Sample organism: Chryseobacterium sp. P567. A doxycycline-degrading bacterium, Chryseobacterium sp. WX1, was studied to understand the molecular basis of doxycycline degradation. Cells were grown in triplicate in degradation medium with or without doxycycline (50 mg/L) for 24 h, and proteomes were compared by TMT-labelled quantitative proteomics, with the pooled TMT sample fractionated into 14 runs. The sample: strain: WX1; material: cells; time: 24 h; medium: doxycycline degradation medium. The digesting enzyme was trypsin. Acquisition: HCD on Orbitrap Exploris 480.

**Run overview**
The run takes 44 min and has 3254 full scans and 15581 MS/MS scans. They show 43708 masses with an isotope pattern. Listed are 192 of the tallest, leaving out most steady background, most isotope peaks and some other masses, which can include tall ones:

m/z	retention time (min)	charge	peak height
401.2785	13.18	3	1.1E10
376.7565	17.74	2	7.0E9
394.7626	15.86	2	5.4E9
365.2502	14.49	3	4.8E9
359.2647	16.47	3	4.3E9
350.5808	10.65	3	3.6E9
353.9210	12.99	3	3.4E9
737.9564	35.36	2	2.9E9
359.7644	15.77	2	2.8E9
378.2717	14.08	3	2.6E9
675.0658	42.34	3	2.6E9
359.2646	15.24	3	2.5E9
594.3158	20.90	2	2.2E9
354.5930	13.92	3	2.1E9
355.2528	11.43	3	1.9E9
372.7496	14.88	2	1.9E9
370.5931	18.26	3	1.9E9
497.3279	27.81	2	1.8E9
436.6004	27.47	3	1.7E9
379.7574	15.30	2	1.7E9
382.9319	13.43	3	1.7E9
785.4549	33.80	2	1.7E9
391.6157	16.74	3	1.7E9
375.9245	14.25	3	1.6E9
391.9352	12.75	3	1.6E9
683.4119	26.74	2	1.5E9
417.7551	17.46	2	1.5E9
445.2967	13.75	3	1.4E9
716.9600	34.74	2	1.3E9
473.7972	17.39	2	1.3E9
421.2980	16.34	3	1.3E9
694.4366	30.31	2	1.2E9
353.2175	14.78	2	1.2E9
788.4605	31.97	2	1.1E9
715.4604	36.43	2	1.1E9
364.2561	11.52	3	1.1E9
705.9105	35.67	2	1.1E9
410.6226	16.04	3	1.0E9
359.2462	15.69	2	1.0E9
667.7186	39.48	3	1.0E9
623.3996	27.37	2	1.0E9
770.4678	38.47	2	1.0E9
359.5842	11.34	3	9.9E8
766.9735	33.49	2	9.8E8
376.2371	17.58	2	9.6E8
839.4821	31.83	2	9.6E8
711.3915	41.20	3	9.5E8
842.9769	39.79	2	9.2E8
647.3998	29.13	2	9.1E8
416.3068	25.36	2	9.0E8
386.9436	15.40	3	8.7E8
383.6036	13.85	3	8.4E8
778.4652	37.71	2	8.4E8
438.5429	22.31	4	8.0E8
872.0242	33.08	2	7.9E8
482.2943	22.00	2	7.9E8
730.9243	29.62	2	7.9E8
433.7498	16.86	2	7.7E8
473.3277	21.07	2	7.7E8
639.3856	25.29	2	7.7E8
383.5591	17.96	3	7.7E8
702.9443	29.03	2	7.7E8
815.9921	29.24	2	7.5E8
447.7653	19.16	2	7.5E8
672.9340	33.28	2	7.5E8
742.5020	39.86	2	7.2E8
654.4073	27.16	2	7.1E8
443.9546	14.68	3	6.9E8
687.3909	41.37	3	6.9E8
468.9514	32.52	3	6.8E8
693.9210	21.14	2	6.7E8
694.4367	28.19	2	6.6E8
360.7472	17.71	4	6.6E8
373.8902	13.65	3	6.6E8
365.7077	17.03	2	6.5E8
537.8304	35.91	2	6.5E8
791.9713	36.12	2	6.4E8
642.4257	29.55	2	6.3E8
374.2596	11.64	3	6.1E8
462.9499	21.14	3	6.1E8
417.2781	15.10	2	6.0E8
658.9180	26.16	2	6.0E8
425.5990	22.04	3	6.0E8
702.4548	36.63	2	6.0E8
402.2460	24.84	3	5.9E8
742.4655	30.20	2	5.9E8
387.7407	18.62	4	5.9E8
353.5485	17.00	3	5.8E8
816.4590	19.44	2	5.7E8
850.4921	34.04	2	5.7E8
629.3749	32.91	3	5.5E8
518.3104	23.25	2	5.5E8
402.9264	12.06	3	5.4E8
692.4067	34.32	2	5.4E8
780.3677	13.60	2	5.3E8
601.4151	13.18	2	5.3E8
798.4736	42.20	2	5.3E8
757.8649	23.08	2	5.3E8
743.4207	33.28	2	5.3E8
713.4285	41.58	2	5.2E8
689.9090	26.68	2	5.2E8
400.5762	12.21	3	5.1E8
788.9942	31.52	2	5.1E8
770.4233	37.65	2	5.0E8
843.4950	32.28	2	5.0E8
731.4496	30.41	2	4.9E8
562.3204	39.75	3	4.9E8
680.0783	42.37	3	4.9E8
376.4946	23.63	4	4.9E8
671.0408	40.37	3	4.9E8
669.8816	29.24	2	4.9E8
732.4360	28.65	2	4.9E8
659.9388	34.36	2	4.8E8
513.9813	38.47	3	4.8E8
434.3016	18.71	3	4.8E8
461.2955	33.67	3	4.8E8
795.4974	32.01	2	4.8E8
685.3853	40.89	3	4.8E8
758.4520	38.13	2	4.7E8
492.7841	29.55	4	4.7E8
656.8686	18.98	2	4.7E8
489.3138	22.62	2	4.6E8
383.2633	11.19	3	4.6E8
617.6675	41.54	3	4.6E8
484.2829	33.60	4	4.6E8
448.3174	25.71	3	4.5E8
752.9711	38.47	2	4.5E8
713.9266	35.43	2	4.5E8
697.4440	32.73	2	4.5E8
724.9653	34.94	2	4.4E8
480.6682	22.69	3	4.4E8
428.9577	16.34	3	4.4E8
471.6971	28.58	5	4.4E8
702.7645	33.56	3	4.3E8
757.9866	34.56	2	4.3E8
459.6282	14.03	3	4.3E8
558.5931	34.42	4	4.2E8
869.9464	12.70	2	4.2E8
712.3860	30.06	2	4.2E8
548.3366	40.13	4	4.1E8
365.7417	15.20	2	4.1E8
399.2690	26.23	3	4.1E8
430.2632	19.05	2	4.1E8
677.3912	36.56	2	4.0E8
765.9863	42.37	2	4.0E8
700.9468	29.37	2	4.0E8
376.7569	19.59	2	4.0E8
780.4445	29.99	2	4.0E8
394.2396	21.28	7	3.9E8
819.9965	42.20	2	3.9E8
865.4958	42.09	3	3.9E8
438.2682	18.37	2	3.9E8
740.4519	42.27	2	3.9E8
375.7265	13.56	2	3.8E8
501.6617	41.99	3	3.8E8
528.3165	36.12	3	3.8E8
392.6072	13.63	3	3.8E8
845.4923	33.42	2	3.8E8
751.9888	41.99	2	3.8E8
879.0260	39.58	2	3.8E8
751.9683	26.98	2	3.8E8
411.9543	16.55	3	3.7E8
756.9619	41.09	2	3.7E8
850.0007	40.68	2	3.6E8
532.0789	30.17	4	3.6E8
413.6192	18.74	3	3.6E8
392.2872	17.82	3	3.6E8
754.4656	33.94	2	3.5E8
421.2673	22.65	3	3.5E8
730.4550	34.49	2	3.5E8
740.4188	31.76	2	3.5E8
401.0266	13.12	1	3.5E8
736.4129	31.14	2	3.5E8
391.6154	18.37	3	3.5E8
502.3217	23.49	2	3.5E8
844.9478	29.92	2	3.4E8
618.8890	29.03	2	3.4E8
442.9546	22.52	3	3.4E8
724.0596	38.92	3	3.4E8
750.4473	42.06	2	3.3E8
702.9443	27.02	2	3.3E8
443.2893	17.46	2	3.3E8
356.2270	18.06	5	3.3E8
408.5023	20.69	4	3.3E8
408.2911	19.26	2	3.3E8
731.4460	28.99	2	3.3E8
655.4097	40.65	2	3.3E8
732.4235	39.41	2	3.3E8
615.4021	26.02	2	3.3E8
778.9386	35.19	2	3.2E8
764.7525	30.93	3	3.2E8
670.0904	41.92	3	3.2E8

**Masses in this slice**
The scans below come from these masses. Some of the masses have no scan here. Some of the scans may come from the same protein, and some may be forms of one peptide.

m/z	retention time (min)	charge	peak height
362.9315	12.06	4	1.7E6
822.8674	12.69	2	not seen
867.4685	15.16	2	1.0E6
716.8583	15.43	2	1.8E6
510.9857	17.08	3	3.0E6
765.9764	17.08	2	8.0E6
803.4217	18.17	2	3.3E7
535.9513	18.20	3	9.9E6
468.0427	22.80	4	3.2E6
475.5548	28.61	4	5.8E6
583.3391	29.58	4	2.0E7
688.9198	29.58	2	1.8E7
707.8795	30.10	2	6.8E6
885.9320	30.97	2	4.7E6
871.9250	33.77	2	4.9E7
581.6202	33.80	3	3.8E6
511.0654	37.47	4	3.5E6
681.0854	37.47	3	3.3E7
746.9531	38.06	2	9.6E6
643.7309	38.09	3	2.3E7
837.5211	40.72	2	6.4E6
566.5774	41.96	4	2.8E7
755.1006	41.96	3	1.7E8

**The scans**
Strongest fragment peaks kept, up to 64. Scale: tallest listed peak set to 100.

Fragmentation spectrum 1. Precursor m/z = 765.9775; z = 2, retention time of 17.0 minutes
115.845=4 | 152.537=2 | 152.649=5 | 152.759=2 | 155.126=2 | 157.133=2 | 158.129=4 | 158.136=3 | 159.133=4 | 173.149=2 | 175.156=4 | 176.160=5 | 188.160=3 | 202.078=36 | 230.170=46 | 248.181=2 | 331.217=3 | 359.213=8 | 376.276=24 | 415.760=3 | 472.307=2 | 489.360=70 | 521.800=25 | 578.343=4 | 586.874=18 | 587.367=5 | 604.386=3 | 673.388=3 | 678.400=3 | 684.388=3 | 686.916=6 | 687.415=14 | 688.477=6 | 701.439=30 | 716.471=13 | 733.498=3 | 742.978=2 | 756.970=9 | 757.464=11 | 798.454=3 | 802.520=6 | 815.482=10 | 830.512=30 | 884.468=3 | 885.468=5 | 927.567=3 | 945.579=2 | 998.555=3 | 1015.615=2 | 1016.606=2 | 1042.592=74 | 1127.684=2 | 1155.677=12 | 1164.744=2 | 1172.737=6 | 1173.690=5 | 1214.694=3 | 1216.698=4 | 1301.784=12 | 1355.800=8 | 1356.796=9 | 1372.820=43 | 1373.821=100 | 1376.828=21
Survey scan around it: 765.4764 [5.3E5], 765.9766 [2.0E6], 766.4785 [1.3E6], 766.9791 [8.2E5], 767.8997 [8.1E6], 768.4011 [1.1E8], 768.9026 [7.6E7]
ID: (+229.16)-EK(+229.16)NPDIK(+229.16)
Posterior probability: 99%
Explained peaks: 376.276 y1, 489.360 y2, 604.386 y3, 701.439 y4, 815.482 y5, 1172.737 y6, 586.874 y6(2+), 359.213 b1, 716.471 b2, 830.512 b3, 927.567 b4, 1042.592 b5, 521.800 b5(2+), 1155.677 b6, 578.343 b6(2+), 798.454 y5-17, 331.217 a1, 688.477 a2, 802.520 a3, 1127.684 a6, 756.970 p-18(2+), 757.464 p-17(2+), 472.307 K(+229.16)N internal, 684.388 K(+229.16)NPD internal, 230.170 cleaved tag

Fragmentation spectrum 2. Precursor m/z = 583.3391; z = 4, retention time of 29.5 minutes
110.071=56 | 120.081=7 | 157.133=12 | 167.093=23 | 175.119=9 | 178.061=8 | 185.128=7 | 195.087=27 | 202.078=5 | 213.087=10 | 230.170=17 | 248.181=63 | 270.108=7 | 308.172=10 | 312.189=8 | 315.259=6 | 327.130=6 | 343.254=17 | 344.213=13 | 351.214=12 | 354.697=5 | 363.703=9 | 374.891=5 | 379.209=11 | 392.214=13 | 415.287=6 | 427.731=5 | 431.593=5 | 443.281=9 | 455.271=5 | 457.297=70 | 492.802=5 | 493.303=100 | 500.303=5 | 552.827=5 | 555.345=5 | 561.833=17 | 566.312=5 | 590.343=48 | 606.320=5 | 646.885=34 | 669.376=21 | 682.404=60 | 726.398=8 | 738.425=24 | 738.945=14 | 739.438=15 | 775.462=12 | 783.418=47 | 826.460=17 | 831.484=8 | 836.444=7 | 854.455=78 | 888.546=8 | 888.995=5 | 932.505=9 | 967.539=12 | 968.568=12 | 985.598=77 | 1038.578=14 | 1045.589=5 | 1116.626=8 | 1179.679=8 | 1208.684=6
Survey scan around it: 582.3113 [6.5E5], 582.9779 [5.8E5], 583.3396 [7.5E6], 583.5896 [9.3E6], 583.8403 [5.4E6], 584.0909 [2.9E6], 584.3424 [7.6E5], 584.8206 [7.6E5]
ID: no peptide assigned

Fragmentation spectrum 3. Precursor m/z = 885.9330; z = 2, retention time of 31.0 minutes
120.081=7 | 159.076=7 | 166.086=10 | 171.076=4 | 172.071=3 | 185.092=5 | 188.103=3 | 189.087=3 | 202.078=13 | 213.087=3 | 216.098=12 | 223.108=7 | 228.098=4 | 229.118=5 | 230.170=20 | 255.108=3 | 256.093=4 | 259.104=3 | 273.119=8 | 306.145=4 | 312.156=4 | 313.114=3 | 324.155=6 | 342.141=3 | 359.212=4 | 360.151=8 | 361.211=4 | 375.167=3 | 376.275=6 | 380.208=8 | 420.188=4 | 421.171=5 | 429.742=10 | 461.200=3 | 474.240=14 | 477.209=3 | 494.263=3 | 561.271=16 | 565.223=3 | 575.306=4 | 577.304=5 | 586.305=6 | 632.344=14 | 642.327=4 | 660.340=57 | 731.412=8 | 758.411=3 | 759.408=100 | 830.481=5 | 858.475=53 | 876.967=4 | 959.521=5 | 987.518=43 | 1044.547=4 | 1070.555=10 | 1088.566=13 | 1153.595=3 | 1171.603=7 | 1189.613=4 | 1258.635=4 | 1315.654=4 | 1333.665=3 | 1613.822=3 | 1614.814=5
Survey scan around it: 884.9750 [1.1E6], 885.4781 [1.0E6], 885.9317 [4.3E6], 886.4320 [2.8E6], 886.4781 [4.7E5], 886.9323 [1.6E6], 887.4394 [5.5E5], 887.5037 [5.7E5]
ID: (+229.16)-EDSVVVETTSGNTGF
Posterior probability: 99%
Explained peaks: 166.086 y1, 223.108 y2, 324.155 y3, 359.212 b1, 474.240 b2, 561.271 b3, 660.340 b4, 759.408 b5, 858.475 b6, 987.518 b7, 1088.566 b8, 1189.613 b9, 1333.665 b11, 306.145 y3-18, 420.188 y4-18, 421.171 y4-17, 477.209 y5-18, 565.223 y6-17, 642.327 b4-18, 1070.555 b8-18, 1171.603 b9-18, 1258.635 b10-18, 1315.654 b11-18, 632.344 a4, 731.412 a5, 830.481 a6, 959.521 a7, 159.076 TG internal, 171.076 TS-18 internal, 172.071 GN internal, 188.103 NT-28 internal, 189.087 TS internal, 216.098 NT internal, 229.118 VE internal, 255.108 GNT-18 internal, 259.104 SGN internal, 273.119 GNT internal, 360.151 TSGN internal, 120.081 imm F, 230.170 cleaved tag

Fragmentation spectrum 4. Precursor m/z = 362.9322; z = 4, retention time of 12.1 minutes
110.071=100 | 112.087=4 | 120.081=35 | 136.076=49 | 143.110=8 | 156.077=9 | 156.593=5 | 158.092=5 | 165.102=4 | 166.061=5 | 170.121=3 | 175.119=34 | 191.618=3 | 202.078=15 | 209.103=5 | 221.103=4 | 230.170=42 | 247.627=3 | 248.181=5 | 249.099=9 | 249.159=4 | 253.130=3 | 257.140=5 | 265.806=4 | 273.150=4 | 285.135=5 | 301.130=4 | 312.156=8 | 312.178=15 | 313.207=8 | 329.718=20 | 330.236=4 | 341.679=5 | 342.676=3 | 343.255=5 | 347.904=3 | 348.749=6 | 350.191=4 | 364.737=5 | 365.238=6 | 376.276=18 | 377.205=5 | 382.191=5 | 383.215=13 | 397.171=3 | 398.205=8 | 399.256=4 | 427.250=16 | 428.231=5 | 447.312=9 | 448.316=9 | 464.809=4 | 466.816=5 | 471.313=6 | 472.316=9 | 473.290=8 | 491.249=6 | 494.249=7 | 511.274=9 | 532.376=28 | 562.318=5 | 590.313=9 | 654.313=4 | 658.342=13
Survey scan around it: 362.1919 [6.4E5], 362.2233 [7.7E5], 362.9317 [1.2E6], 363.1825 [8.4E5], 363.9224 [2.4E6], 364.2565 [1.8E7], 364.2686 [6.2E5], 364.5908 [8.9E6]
ID: (+229.16)-M(+15.99)NYHFQAHR
Posterior probability: 99%
Explained peaks: 175.119 y1, 312.178 y2, 156.593 y2(2+), 383.215 y3, 511.274 y4, 658.342 y5, 398.205 y6(2+), 265.806 y6(3+), 377.205 b1, 491.249 b2, 654.313 b3, 158.092 y1-17, 494.249 y4-17, 247.627 y4-17(2+), 427.250 b2-64, 590.313 b3-64, 209.103 AH internal, 257.140 HF-28 internal, 285.135 HF internal, 301.130 YH internal, 110.071 imm H, 112.087 imm R-17, 120.081 imm F, 136.076 imm Y, 230.170 cleaved tag

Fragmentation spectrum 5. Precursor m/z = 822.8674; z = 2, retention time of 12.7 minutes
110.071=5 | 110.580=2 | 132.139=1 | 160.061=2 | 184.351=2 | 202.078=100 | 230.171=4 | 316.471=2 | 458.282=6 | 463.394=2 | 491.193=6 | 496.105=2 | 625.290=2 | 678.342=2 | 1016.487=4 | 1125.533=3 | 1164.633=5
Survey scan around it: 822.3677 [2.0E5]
ID: none found

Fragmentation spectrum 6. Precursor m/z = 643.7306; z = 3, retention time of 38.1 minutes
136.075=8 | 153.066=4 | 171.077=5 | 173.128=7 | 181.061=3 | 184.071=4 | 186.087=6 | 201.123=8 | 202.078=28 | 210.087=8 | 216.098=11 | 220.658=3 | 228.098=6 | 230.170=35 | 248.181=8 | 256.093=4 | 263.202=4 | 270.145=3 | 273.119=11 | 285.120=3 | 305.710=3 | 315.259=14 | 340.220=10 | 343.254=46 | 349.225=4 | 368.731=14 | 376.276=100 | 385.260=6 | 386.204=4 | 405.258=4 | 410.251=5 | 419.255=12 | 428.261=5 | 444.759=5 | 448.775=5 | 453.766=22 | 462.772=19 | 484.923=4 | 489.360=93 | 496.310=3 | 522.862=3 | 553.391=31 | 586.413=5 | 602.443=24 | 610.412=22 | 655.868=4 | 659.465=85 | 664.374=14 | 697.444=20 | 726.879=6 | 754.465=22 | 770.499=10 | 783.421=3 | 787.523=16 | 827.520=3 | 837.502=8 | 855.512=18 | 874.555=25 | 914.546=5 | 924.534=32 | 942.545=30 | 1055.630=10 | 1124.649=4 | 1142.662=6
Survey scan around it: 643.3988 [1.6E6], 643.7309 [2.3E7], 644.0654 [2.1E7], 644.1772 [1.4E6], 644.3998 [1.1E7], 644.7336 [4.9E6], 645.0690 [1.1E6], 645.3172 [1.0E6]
ID: (+229.16)-IPIGSGTSLSQGLIK(+229.16)
Posterior probability: 99%
Explained peaks: 376.276 y1, 489.360 y2, 602.443 y3, 659.465 y4, 787.523 y5, 874.555 y6, 343.254 b1, 553.391 b3, 610.412 b4, 697.444 b5, 754.465 b6, 855.512 b7, 942.545 b8, 1055.630 b9, 1142.662 b10, 770.499 y5-17, 837.502 b7-18, 924.534 b8-18, 1124.649 b10-18, 315.259 a1, 827.520 a7, 914.546 a8, 173.128 SL-28 internal, 186.087 QG internal, 201.123 SL internal, 216.098 SQ internal, 273.119 SQG internal, 386.204 LSQG internal, 230.170 cleaved tag

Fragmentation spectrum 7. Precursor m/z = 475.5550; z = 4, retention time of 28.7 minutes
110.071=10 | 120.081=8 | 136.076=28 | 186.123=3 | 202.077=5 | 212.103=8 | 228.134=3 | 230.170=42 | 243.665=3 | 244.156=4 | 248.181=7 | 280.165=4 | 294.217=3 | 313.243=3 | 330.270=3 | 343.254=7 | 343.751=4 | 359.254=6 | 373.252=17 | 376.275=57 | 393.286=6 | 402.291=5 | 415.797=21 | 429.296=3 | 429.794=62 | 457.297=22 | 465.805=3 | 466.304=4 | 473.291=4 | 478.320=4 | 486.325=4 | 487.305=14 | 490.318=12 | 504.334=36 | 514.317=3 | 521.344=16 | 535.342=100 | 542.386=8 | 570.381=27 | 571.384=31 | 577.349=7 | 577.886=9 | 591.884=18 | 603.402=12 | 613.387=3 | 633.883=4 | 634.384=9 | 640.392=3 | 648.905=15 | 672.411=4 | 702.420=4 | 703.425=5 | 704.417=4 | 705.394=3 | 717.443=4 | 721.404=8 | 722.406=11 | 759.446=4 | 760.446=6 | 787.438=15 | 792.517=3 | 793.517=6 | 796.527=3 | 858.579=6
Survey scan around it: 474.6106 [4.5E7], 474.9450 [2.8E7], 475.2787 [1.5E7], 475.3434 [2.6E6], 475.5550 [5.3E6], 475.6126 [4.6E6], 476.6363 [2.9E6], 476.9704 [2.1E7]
ID: (+229.16)-K(+229.16)GTLPNLNVQK(+229.16)
Posterior probability: 99%
Explained peaks: 376.275 y1, 504.334 y2, 603.402 y3, 717.443 y4, 294.217 b1(2+), 373.252 b3(2+), 858.579 b4, 429.794 b4(2+), 478.320 b5(2+), 535.342 b6(2+), 591.884 b7(2+), 648.905 b8(2+), 486.325 y2-18, 487.305 y2-17, 244.156 y2-17(2+), 640.392 b8-17(2+), 212.103 PN internal, 228.134 NL internal, 230.170 cleaved tag

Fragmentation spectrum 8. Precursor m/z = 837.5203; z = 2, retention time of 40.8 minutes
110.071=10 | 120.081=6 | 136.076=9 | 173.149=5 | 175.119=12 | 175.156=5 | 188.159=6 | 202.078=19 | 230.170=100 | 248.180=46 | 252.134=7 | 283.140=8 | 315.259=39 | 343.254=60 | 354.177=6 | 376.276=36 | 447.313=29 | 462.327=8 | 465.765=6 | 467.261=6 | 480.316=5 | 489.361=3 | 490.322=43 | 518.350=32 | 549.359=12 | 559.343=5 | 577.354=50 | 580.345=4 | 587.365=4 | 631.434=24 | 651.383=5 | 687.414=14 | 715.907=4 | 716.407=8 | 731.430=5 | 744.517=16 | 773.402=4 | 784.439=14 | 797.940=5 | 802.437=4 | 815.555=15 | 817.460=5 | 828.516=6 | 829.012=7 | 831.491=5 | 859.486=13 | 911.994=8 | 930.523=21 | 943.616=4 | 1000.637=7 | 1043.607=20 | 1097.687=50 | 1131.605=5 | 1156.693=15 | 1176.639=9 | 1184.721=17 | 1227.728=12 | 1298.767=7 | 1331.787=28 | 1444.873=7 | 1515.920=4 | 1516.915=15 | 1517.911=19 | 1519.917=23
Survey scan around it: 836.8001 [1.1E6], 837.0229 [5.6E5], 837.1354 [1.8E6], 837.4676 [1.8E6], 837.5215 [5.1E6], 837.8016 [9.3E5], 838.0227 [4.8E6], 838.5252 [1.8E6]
ID: (+229.16)-IFSPGQALLAAK(+229.16)
Posterior probability: 99%
Explained peaks: 376.276 y1, 447.313 y2, 518.350 y3, 631.434 y4, 744.517 y5, 815.555 y6, 943.616 y7, 1000.637 y8, 1097.687 y9, 1184.721 y10, 1331.787 y11, 343.254 b1, 490.322 b2, 577.354 b3, 731.430 b5, 859.486 b6, 930.523 b7, 1043.607 b8, 1156.693 b9, 1227.728 b10, 1298.767 b11, 559.343 b3-18, 315.259 a1, 462.327 a2, 549.359 a3, 831.491 a6, 828.516 p-18(2+), 829.012 p-17(2+), 283.140 PGQ internal, 354.177 PGQA internal, 467.261 PGQAL internal, 580.345 PGQALL internal, 120.081 imm F, 230.170 cleaved tag

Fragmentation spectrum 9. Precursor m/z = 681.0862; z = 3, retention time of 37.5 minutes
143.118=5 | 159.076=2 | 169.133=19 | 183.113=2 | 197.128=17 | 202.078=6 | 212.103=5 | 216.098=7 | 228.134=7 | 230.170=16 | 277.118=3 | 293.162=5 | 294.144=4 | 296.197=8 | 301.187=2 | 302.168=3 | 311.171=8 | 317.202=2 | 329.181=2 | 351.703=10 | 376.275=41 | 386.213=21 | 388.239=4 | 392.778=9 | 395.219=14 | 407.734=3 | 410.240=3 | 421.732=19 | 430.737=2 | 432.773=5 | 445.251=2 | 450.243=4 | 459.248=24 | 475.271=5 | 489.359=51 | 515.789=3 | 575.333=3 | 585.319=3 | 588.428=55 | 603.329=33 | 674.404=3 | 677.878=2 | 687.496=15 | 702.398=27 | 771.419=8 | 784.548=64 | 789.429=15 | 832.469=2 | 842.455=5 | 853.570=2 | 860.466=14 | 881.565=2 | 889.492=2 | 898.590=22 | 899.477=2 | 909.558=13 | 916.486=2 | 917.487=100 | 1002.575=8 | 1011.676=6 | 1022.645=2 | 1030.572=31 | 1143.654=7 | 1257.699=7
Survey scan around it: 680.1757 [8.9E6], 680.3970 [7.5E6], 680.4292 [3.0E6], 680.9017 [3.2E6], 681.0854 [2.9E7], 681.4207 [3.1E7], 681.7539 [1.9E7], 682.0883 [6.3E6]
ID: (+229.16)-SASQVSAGIINPVVLK(+229.16)
Posterior probability: 99%
Explained peaks: 376.275 y1, 489.359 y2, 588.428 y3, 687.496 y4, 784.548 y5, 392.778 y5(2+), 898.590 y6, 1011.676 y7, 317.202 b1, 388.239 b2, 475.271 b3, 603.329 b4, 702.398 b5, 789.429 b6, 860.466 b7, 917.487 b8, 1030.572 b9, 1143.654 b10, 1257.699 b11, 881.565 y6-17, 585.319 b4-18, 771.419 b6-18, 842.455 b7-18, 899.477 b8-18, 575.333 a4, 674.404 a5, 832.469 a7, 889.492 a8, 1002.575 a9, 159.076 AS internal, 169.133 PV-28 internal, 197.128 PV internal, 212.103 NP internal, 216.098 SQ internal, 228.134 QV internal, 296.197 PVV internal, 311.171 NPV internal, 329.181 SAGI internal, 410.240 NPVV internal, 230.170 cleaved tag

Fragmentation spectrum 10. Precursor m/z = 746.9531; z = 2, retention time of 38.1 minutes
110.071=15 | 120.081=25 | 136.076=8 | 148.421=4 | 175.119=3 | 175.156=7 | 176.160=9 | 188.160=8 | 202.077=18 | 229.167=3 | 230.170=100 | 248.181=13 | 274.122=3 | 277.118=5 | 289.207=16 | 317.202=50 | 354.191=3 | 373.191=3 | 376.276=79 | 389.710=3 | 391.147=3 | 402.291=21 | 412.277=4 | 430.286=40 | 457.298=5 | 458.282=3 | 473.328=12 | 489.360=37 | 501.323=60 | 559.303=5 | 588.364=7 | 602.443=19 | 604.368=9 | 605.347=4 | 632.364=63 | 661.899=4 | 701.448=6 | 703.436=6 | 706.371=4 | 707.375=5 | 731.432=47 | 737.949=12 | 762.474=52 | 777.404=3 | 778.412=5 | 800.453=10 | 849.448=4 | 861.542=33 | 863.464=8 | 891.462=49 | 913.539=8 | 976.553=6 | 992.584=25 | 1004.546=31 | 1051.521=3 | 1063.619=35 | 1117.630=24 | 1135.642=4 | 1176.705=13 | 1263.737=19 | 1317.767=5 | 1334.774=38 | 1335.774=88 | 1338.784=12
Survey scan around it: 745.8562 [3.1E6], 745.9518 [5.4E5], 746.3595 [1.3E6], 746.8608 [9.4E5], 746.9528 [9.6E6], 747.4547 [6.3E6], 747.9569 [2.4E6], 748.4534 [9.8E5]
ID: (+229.16)-SIAMVC(+57.02)IIK(+229.16)
Posterior probability: 99%
Explained peaks: 376.276 y1, 489.360 y2, 602.443 y3, 762.474 y4, 861.542 y5, 992.584 y6, 1063.619 y7, 1176.705 y8, 317.202 b1, 430.286 b2, 501.323 b3, 632.364 b4, 731.432 b5, 891.462 b6, 1004.546 b7, 1117.630 b8, 412.277 b2-18, 289.207 a1, 402.291 a2, 473.328 a3, 604.368 a4, 703.436 a5, 863.464 a6, 976.553 a7, 737.949 p-18(2+), 274.122 C(+57.02)I internal, 373.191 VC(+57.02)I internal, 391.147 MVC(+57.02) internal, 230.170 cleaved tag

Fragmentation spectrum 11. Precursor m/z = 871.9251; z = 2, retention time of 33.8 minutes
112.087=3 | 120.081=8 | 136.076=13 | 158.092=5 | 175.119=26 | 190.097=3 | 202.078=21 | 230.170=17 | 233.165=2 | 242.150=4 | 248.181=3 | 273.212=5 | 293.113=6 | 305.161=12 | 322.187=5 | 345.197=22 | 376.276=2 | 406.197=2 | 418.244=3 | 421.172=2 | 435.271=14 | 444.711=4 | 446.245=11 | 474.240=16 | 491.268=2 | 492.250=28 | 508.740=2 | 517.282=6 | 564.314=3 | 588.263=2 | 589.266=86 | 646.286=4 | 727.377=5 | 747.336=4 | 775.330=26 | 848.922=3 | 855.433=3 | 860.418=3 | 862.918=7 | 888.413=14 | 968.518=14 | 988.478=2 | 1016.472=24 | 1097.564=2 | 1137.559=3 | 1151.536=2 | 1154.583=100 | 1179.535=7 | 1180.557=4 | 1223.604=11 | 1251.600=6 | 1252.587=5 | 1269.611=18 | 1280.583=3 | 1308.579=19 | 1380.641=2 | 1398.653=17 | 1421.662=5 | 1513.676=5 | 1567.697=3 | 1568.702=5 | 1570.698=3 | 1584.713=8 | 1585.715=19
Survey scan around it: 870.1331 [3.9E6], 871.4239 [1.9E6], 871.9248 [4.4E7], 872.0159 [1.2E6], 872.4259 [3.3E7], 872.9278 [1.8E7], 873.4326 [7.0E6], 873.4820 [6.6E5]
ID: (+229.16)-DEN(+0.98)GELQYEIFR
Posterior probability: 99%
Explained peaks: 175.119 y1, 322.187 y2, 435.271 y3, 564.314 y4, 727.377 y5, 855.433 y6, 968.518 y7, 1097.564 y8, 1154.583 y9, 1269.611 y10, 1398.653 y11, 345.197 b1, 474.240 b2, 589.266 b3, 646.286 b4, 775.330 b5, 888.413 b6, 1016.472 b7, 1179.535 b8, 1308.579 b9, 1421.662 b10, 158.092 y1-17, 305.161 y2-17, 418.244 y3-17, 1137.559 y9-17, 1251.600 y10-18, 1252.587 y10-17, 1380.641 y11-18, 446.245 a2, 747.336 a5, 860.418 a6, 988.478 a7, 1151.536 a8, 1280.583 a9, 862.918 p-18(2+), 242.150 LQ internal, 293.113 YE internal, 406.197 YEI internal, 421.172 QYE internal, 112.087 imm R-17, 120.081 imm F, 136.076 imm Y, 230.170 cleaved tag

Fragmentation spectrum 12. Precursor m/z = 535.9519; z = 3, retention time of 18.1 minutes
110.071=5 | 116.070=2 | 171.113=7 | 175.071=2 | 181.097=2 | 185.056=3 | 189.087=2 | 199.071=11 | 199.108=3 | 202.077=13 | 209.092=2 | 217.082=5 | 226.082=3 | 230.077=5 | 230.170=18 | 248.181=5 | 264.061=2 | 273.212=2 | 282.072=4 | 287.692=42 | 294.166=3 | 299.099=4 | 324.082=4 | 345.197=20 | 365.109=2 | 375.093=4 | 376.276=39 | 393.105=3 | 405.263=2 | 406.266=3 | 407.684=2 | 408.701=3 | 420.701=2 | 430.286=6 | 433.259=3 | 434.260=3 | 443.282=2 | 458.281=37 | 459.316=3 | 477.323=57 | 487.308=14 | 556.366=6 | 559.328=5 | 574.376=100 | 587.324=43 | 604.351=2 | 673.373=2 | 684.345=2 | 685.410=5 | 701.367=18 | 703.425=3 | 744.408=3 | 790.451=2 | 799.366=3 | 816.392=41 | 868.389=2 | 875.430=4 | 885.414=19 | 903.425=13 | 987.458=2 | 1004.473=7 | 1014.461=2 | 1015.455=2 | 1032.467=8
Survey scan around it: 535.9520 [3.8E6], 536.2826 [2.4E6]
ID: (+229.16)-DLENDSEPTK(+229.16)
Posterior probability: 99%
Explained peaks: 376.276 y1, 477.323 y2, 574.376 y3, 287.692 y3(2+), 703.425 y4, 790.451 y5, 345.197 b1, 458.281 b2, 587.324 b3, 701.367 b4, 816.392 b5, 903.425 b6, 1032.467 b7, 459.316 y2-18, 556.366 y3-18, 685.410 y4-18, 684.345 b4-17, 799.366 b5-17, 885.414 b6-18, 1014.461 b7-18, 430.286 a2, 559.328 a3, 673.373 a4, 875.430 a6, 1004.473 a7, 171.113 PT-28 internal, 181.097 PT-18 internal, 189.087 SE-28 internal, 199.071 SE-18 internal, 199.108 PT internal, 217.082 SE internal, 230.077 ND internal, 230.170 cleaved tag, 1015.455 b7-18 M+1

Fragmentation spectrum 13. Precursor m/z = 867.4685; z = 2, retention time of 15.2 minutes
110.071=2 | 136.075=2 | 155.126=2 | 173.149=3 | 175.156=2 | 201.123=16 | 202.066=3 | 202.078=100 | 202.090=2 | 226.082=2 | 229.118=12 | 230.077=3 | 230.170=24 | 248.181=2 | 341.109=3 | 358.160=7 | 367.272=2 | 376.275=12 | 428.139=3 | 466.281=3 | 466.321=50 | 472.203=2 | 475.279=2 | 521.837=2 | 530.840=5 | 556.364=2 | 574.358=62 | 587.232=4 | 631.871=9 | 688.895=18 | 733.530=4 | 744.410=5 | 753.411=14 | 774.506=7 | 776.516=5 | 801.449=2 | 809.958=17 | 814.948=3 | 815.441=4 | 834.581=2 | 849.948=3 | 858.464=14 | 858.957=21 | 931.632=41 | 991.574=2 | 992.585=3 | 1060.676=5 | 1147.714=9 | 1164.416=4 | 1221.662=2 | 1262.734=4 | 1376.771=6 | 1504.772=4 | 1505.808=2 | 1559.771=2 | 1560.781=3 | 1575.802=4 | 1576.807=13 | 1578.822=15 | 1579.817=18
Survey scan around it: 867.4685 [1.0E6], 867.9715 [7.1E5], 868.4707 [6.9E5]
ID: DLENDSEPTK(+229.16)K(+229.16)
Posterior probability: 99%
Explained peaks: 376.275 y1, 733.530 y2, 834.581 y3, 931.632 y4, 1060.676 y5, 530.840 y5(2+), 1147.714 y6, 574.358 y6(2+), 1262.734 y7, 631.871 y7(2+), 1376.771 y8, 688.895 y8(2+), 1505.808 y9, 753.411 y9(2+), 809.958 y10(2+), 229.118 b2, 358.160 b3, 472.203 b4, 587.232 b5, 521.837 y5-18(2+), 744.410 y9-18(2+), 801.449 y10-17(2+), 201.123 a2, 858.464 p-18(2+), 858.957 p-17(2+), 230.077 ND internal, 556.364 PTK(+229.16) internal, 230.170 cleaved tag

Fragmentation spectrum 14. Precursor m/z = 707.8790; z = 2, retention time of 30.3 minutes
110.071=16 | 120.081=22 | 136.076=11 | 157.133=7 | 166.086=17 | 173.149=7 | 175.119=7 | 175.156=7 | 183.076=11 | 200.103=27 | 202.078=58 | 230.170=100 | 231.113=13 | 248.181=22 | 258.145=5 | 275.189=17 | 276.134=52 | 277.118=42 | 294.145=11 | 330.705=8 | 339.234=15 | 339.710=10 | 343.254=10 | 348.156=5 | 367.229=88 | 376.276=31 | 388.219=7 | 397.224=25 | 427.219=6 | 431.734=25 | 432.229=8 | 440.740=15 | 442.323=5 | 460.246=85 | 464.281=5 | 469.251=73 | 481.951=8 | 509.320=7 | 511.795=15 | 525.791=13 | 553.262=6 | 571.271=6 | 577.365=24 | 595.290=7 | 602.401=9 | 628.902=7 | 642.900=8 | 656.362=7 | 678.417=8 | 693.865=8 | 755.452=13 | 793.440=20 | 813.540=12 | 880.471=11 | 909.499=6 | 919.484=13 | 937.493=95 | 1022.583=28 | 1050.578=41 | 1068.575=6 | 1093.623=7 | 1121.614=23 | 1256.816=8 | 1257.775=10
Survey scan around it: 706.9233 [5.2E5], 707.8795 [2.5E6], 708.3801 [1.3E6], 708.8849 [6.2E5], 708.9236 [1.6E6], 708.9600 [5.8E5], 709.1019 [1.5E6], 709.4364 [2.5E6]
ID: (+229.16)-HPLTDSGLAQF
Posterior probability: 99%
Explained peaks: 166.086 y1, 294.145 y2, 367.229 b1, 464.281 b2, 577.365 b3, 678.417 b4, 793.440 b5, 397.224 b5(2+), 880.471 b6, 440.740 b6(2+), 937.493 b7, 469.251 b7(2+), 1050.578 b8, 525.791 b8(2+), 1121.614 b9, 276.134 y2-18, 277.118 y2-17, 348.156 y3-17, 388.219 b5-18(2+), 431.734 b6-18(2+), 919.484 b7-18, 460.246 b7-18(2+), 339.234 a1, 909.499 a7, 1022.583 a8, 1093.623 a9, 200.103 AQ internal, 258.145 SGL internal, 427.219 PLTD internal, 571.271 PLTDSG internal, 110.071 imm H, 120.081 imm F, 230.170 cleaved tag

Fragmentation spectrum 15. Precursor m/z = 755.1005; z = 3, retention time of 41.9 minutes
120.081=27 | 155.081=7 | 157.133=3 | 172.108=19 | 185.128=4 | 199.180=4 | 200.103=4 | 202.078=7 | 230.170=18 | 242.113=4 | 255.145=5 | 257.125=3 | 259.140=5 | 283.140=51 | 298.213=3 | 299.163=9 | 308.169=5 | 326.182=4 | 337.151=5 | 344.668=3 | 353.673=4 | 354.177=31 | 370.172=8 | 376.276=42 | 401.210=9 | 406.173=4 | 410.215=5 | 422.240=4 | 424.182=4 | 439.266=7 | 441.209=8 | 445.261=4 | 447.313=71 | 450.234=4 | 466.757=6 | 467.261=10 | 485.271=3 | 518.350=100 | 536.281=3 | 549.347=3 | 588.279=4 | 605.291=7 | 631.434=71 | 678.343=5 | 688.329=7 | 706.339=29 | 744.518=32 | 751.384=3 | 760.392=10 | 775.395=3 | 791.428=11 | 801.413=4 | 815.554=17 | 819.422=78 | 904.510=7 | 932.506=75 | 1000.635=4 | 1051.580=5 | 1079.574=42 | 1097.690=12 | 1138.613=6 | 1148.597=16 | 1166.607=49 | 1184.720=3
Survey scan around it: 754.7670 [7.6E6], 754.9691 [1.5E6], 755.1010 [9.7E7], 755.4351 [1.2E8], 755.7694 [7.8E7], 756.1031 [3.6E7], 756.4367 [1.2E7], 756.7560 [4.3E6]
Against scan 8, the neutral mass is about 589.25 Da heavier. Shared peaks include scan 8's y2, y3, y4, y5, y6, y8, y9 and y10. Moved by the same mass: scan 8's b1 to 932.506 (b6 here), b2 to 1079.574 (b7 here), b3 to 1166.607 (b8 here).
ID: (+229.16)-TNC(+57.02)TLIFSPGQALLAAK(+229.16)
Posterior probability: 99%
Explained peaks: 376.276 y1, 447.313 y2, 518.350 y3, 631.434 y4, 744.518 y5, 815.554 y6, 1000.635 y8, 1097.690 y9, 549.347 y9(2+), 1184.720 y10, 445.261 b2, 605.291 b3, 706.339 b4, 819.422 b5, 932.506 b6, 1079.574 b7, 1166.607 b8, 688.329 b4-18, 801.413 b5-18, 1148.597 b8-18, 678.343 a4, 791.428 a5, 904.510 a6, 1051.580 a7, 1138.613 a8, 155.081 PG internal, 157.133 AL-28 internal, 172.108 QA-28 internal, 185.128 AL internal, 200.103 QA internal, 242.113 SPG internal, 257.125 GQA internal, 283.140 PGQ internal, 298.213 ALL internal, 354.177 PGQA internal, 370.172 SPGQ internal, 467.261 PGQAL internal, 120.081 imm F, 230.170 cleaved tag

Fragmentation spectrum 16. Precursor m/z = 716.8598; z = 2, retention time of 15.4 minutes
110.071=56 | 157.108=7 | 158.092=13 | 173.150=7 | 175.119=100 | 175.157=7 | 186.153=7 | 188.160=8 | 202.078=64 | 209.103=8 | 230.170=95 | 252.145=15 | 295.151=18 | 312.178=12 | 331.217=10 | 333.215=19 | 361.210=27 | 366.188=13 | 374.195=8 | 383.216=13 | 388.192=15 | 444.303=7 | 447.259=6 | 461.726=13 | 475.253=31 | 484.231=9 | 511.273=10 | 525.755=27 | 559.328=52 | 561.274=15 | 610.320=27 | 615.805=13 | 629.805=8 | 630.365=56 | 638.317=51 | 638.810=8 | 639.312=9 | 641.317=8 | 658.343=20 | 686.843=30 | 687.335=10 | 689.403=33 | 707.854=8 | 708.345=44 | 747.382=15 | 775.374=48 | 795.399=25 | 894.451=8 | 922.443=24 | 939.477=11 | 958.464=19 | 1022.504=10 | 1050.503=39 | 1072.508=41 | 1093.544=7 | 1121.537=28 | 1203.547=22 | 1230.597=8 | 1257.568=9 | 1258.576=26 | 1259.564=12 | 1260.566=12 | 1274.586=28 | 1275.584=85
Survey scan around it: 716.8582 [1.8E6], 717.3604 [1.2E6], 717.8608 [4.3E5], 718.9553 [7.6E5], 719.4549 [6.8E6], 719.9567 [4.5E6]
Compared with scan 4, this peptide measures about 15.99 Da lighter. Shared peaks include scan 4's y1, y2, y3, y4 and y5. Moved by the same mass: that scan's b1 to 361.210, b2 to 475.253, b3 to 638.317.
ID: (+229.16)-MNYHFQAHR
Posterior probability: 99%
Explained peaks: 175.119 y1, 312.178 y2, 383.216 y3, 511.273 y4, 658.343 y5, 795.399 y6, 958.464 y7, 1072.508 y8, 361.210 b1, 475.253 b2, 638.317 b3, 775.374 b4, 388.192 b4(2+), 922.443 b5, 461.726 b5(2+), 1050.503 b6, 525.755 b6(2+), 1121.537 b7, 561.274 b7(2+), 629.805 b8(2+), 157.108 y1-18, 158.092 y1-17, 295.151 y2-17, 366.188 y3-17, 641.317 y5-17, 333.215 a1, 447.259 a2, 610.320 a3, 747.382 a4, 894.451 a5, 1022.504 a6, 1093.544 a7, 707.854 p-18(2+), 708.345 p-17(2+), 209.103 AH internal, 484.231 HFQA internal, 110.071 imm H, 230.170 cleaved tag

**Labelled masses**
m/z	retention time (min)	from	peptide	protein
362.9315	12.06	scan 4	(+229.16)-M(+15.99)NYHFQAHR	DinB family protein (A0A411DJ19)
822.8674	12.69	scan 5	no label	-
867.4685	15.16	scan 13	DLENDSEPTK(+229.16)K(+229.16)	prolyl oligopeptidase (A0A411DP54)
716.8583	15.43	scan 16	(+229.16)-MNYHFQAHR	DinB family protein (A0A411DJ19)
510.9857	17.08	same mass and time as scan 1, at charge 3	(+229.16)-EK(+229.16)NPDIK(+229.16)	Cysteine synthase family protein (A0A5R9PUW2)
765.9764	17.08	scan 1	(+229.16)-EK(+229.16)NPDIK(+229.16)	Cysteine synthase family protein (A0A5R9PUW2)
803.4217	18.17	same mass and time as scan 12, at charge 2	(+229.16)-DLENDSEPTK(+229.16)	prolyl oligopeptidase (A0A411DP54)
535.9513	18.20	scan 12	(+229.16)-DLENDSEPTK(+229.16)	prolyl oligopeptidase (A0A411DP54)
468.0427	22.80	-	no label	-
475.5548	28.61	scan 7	(+229.16)-K(+229.16)GTLPNLNVQK(+229.16)	DinB family protein (A0A411DJ19)
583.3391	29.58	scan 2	no label	-
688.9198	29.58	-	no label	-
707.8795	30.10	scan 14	(+229.16)-HPLTDSGLAQF	fsa
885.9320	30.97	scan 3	(+229.16)-EDSVVVETTSGNTGF	Cysteine synthase family protein (A0A5R9PUW2)
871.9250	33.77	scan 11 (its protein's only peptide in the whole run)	(+229.16)-DEN(+0.98)GELQYEIFR	Decarboxylase (A0A0N0IUN8) (rests on one peptide)
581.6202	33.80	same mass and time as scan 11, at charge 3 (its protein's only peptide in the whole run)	(+229.16)-DEN(+0.98)GELQYEIFR	Decarboxylase (A0A0N0IUN8) (rests on one peptide)
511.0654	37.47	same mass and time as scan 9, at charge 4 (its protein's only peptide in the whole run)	(+229.16)-SASQVSAGIINPVVLK(+229.16)	FAD-binding oxidoreductase (A0A411DPW9) (rests on one peptide)
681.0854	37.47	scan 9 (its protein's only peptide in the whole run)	(+229.16)-SASQVSAGIINPVVLK(+229.16)	FAD-binding oxidoreductase (A0A411DPW9) (rests on one peptide)
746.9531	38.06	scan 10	(+229.16)-SIAMVC(+57.02)IIK(+229.16)	Cysteine synthase family protein (A0A5R9PUW2)
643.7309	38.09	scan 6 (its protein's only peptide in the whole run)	(+229.16)-IPIGSGTSLSQGLIK(+229.16)	VWA domain-containing protein (A0AAD0YVI9) (rests on one peptide)
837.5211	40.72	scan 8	(+229.16)-IFSPGQALLAAK(+229.16)	fsa
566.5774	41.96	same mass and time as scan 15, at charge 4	(+229.16)-TNC(+57.02)TLIFSPGQALLAAK(+229.16)	fsa
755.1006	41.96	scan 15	(+229.16)-TNC(+57.02)TLIFSPGQALLAAK(+229.16)	fsa

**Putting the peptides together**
- Scans 1, 3 and 10: 3 peptides of Cysteine synthase family protein (EG352_03955, A0A5R9PUW2, Chryseobacterium indologenes). These scans cover residues 64-87 and 196-202 of its 345 residues.
- Scans 4, 7 and 16: 2 peptides of DinB family protein (EU348_03880, A0A411DJ19, Chryseobacterium indologenes). These scans cover residues 1-9 and 73-83 of its 157 residues.
- Scans 8, 14 and 15: 3 peptides of Probable transaldolase (fsa, A0A1N7JRQ8, Chryseobacterium gambrini). These scans cover residues 108-124 and 199-209 of its 217 residues.
- Scans 12 and 13: 2 peptides of prolyl oligopeptidase (EU348_13480, A0A411DP54, Chryseobacterium indologenes). These scans cover residues 48-58 of its 700 residues.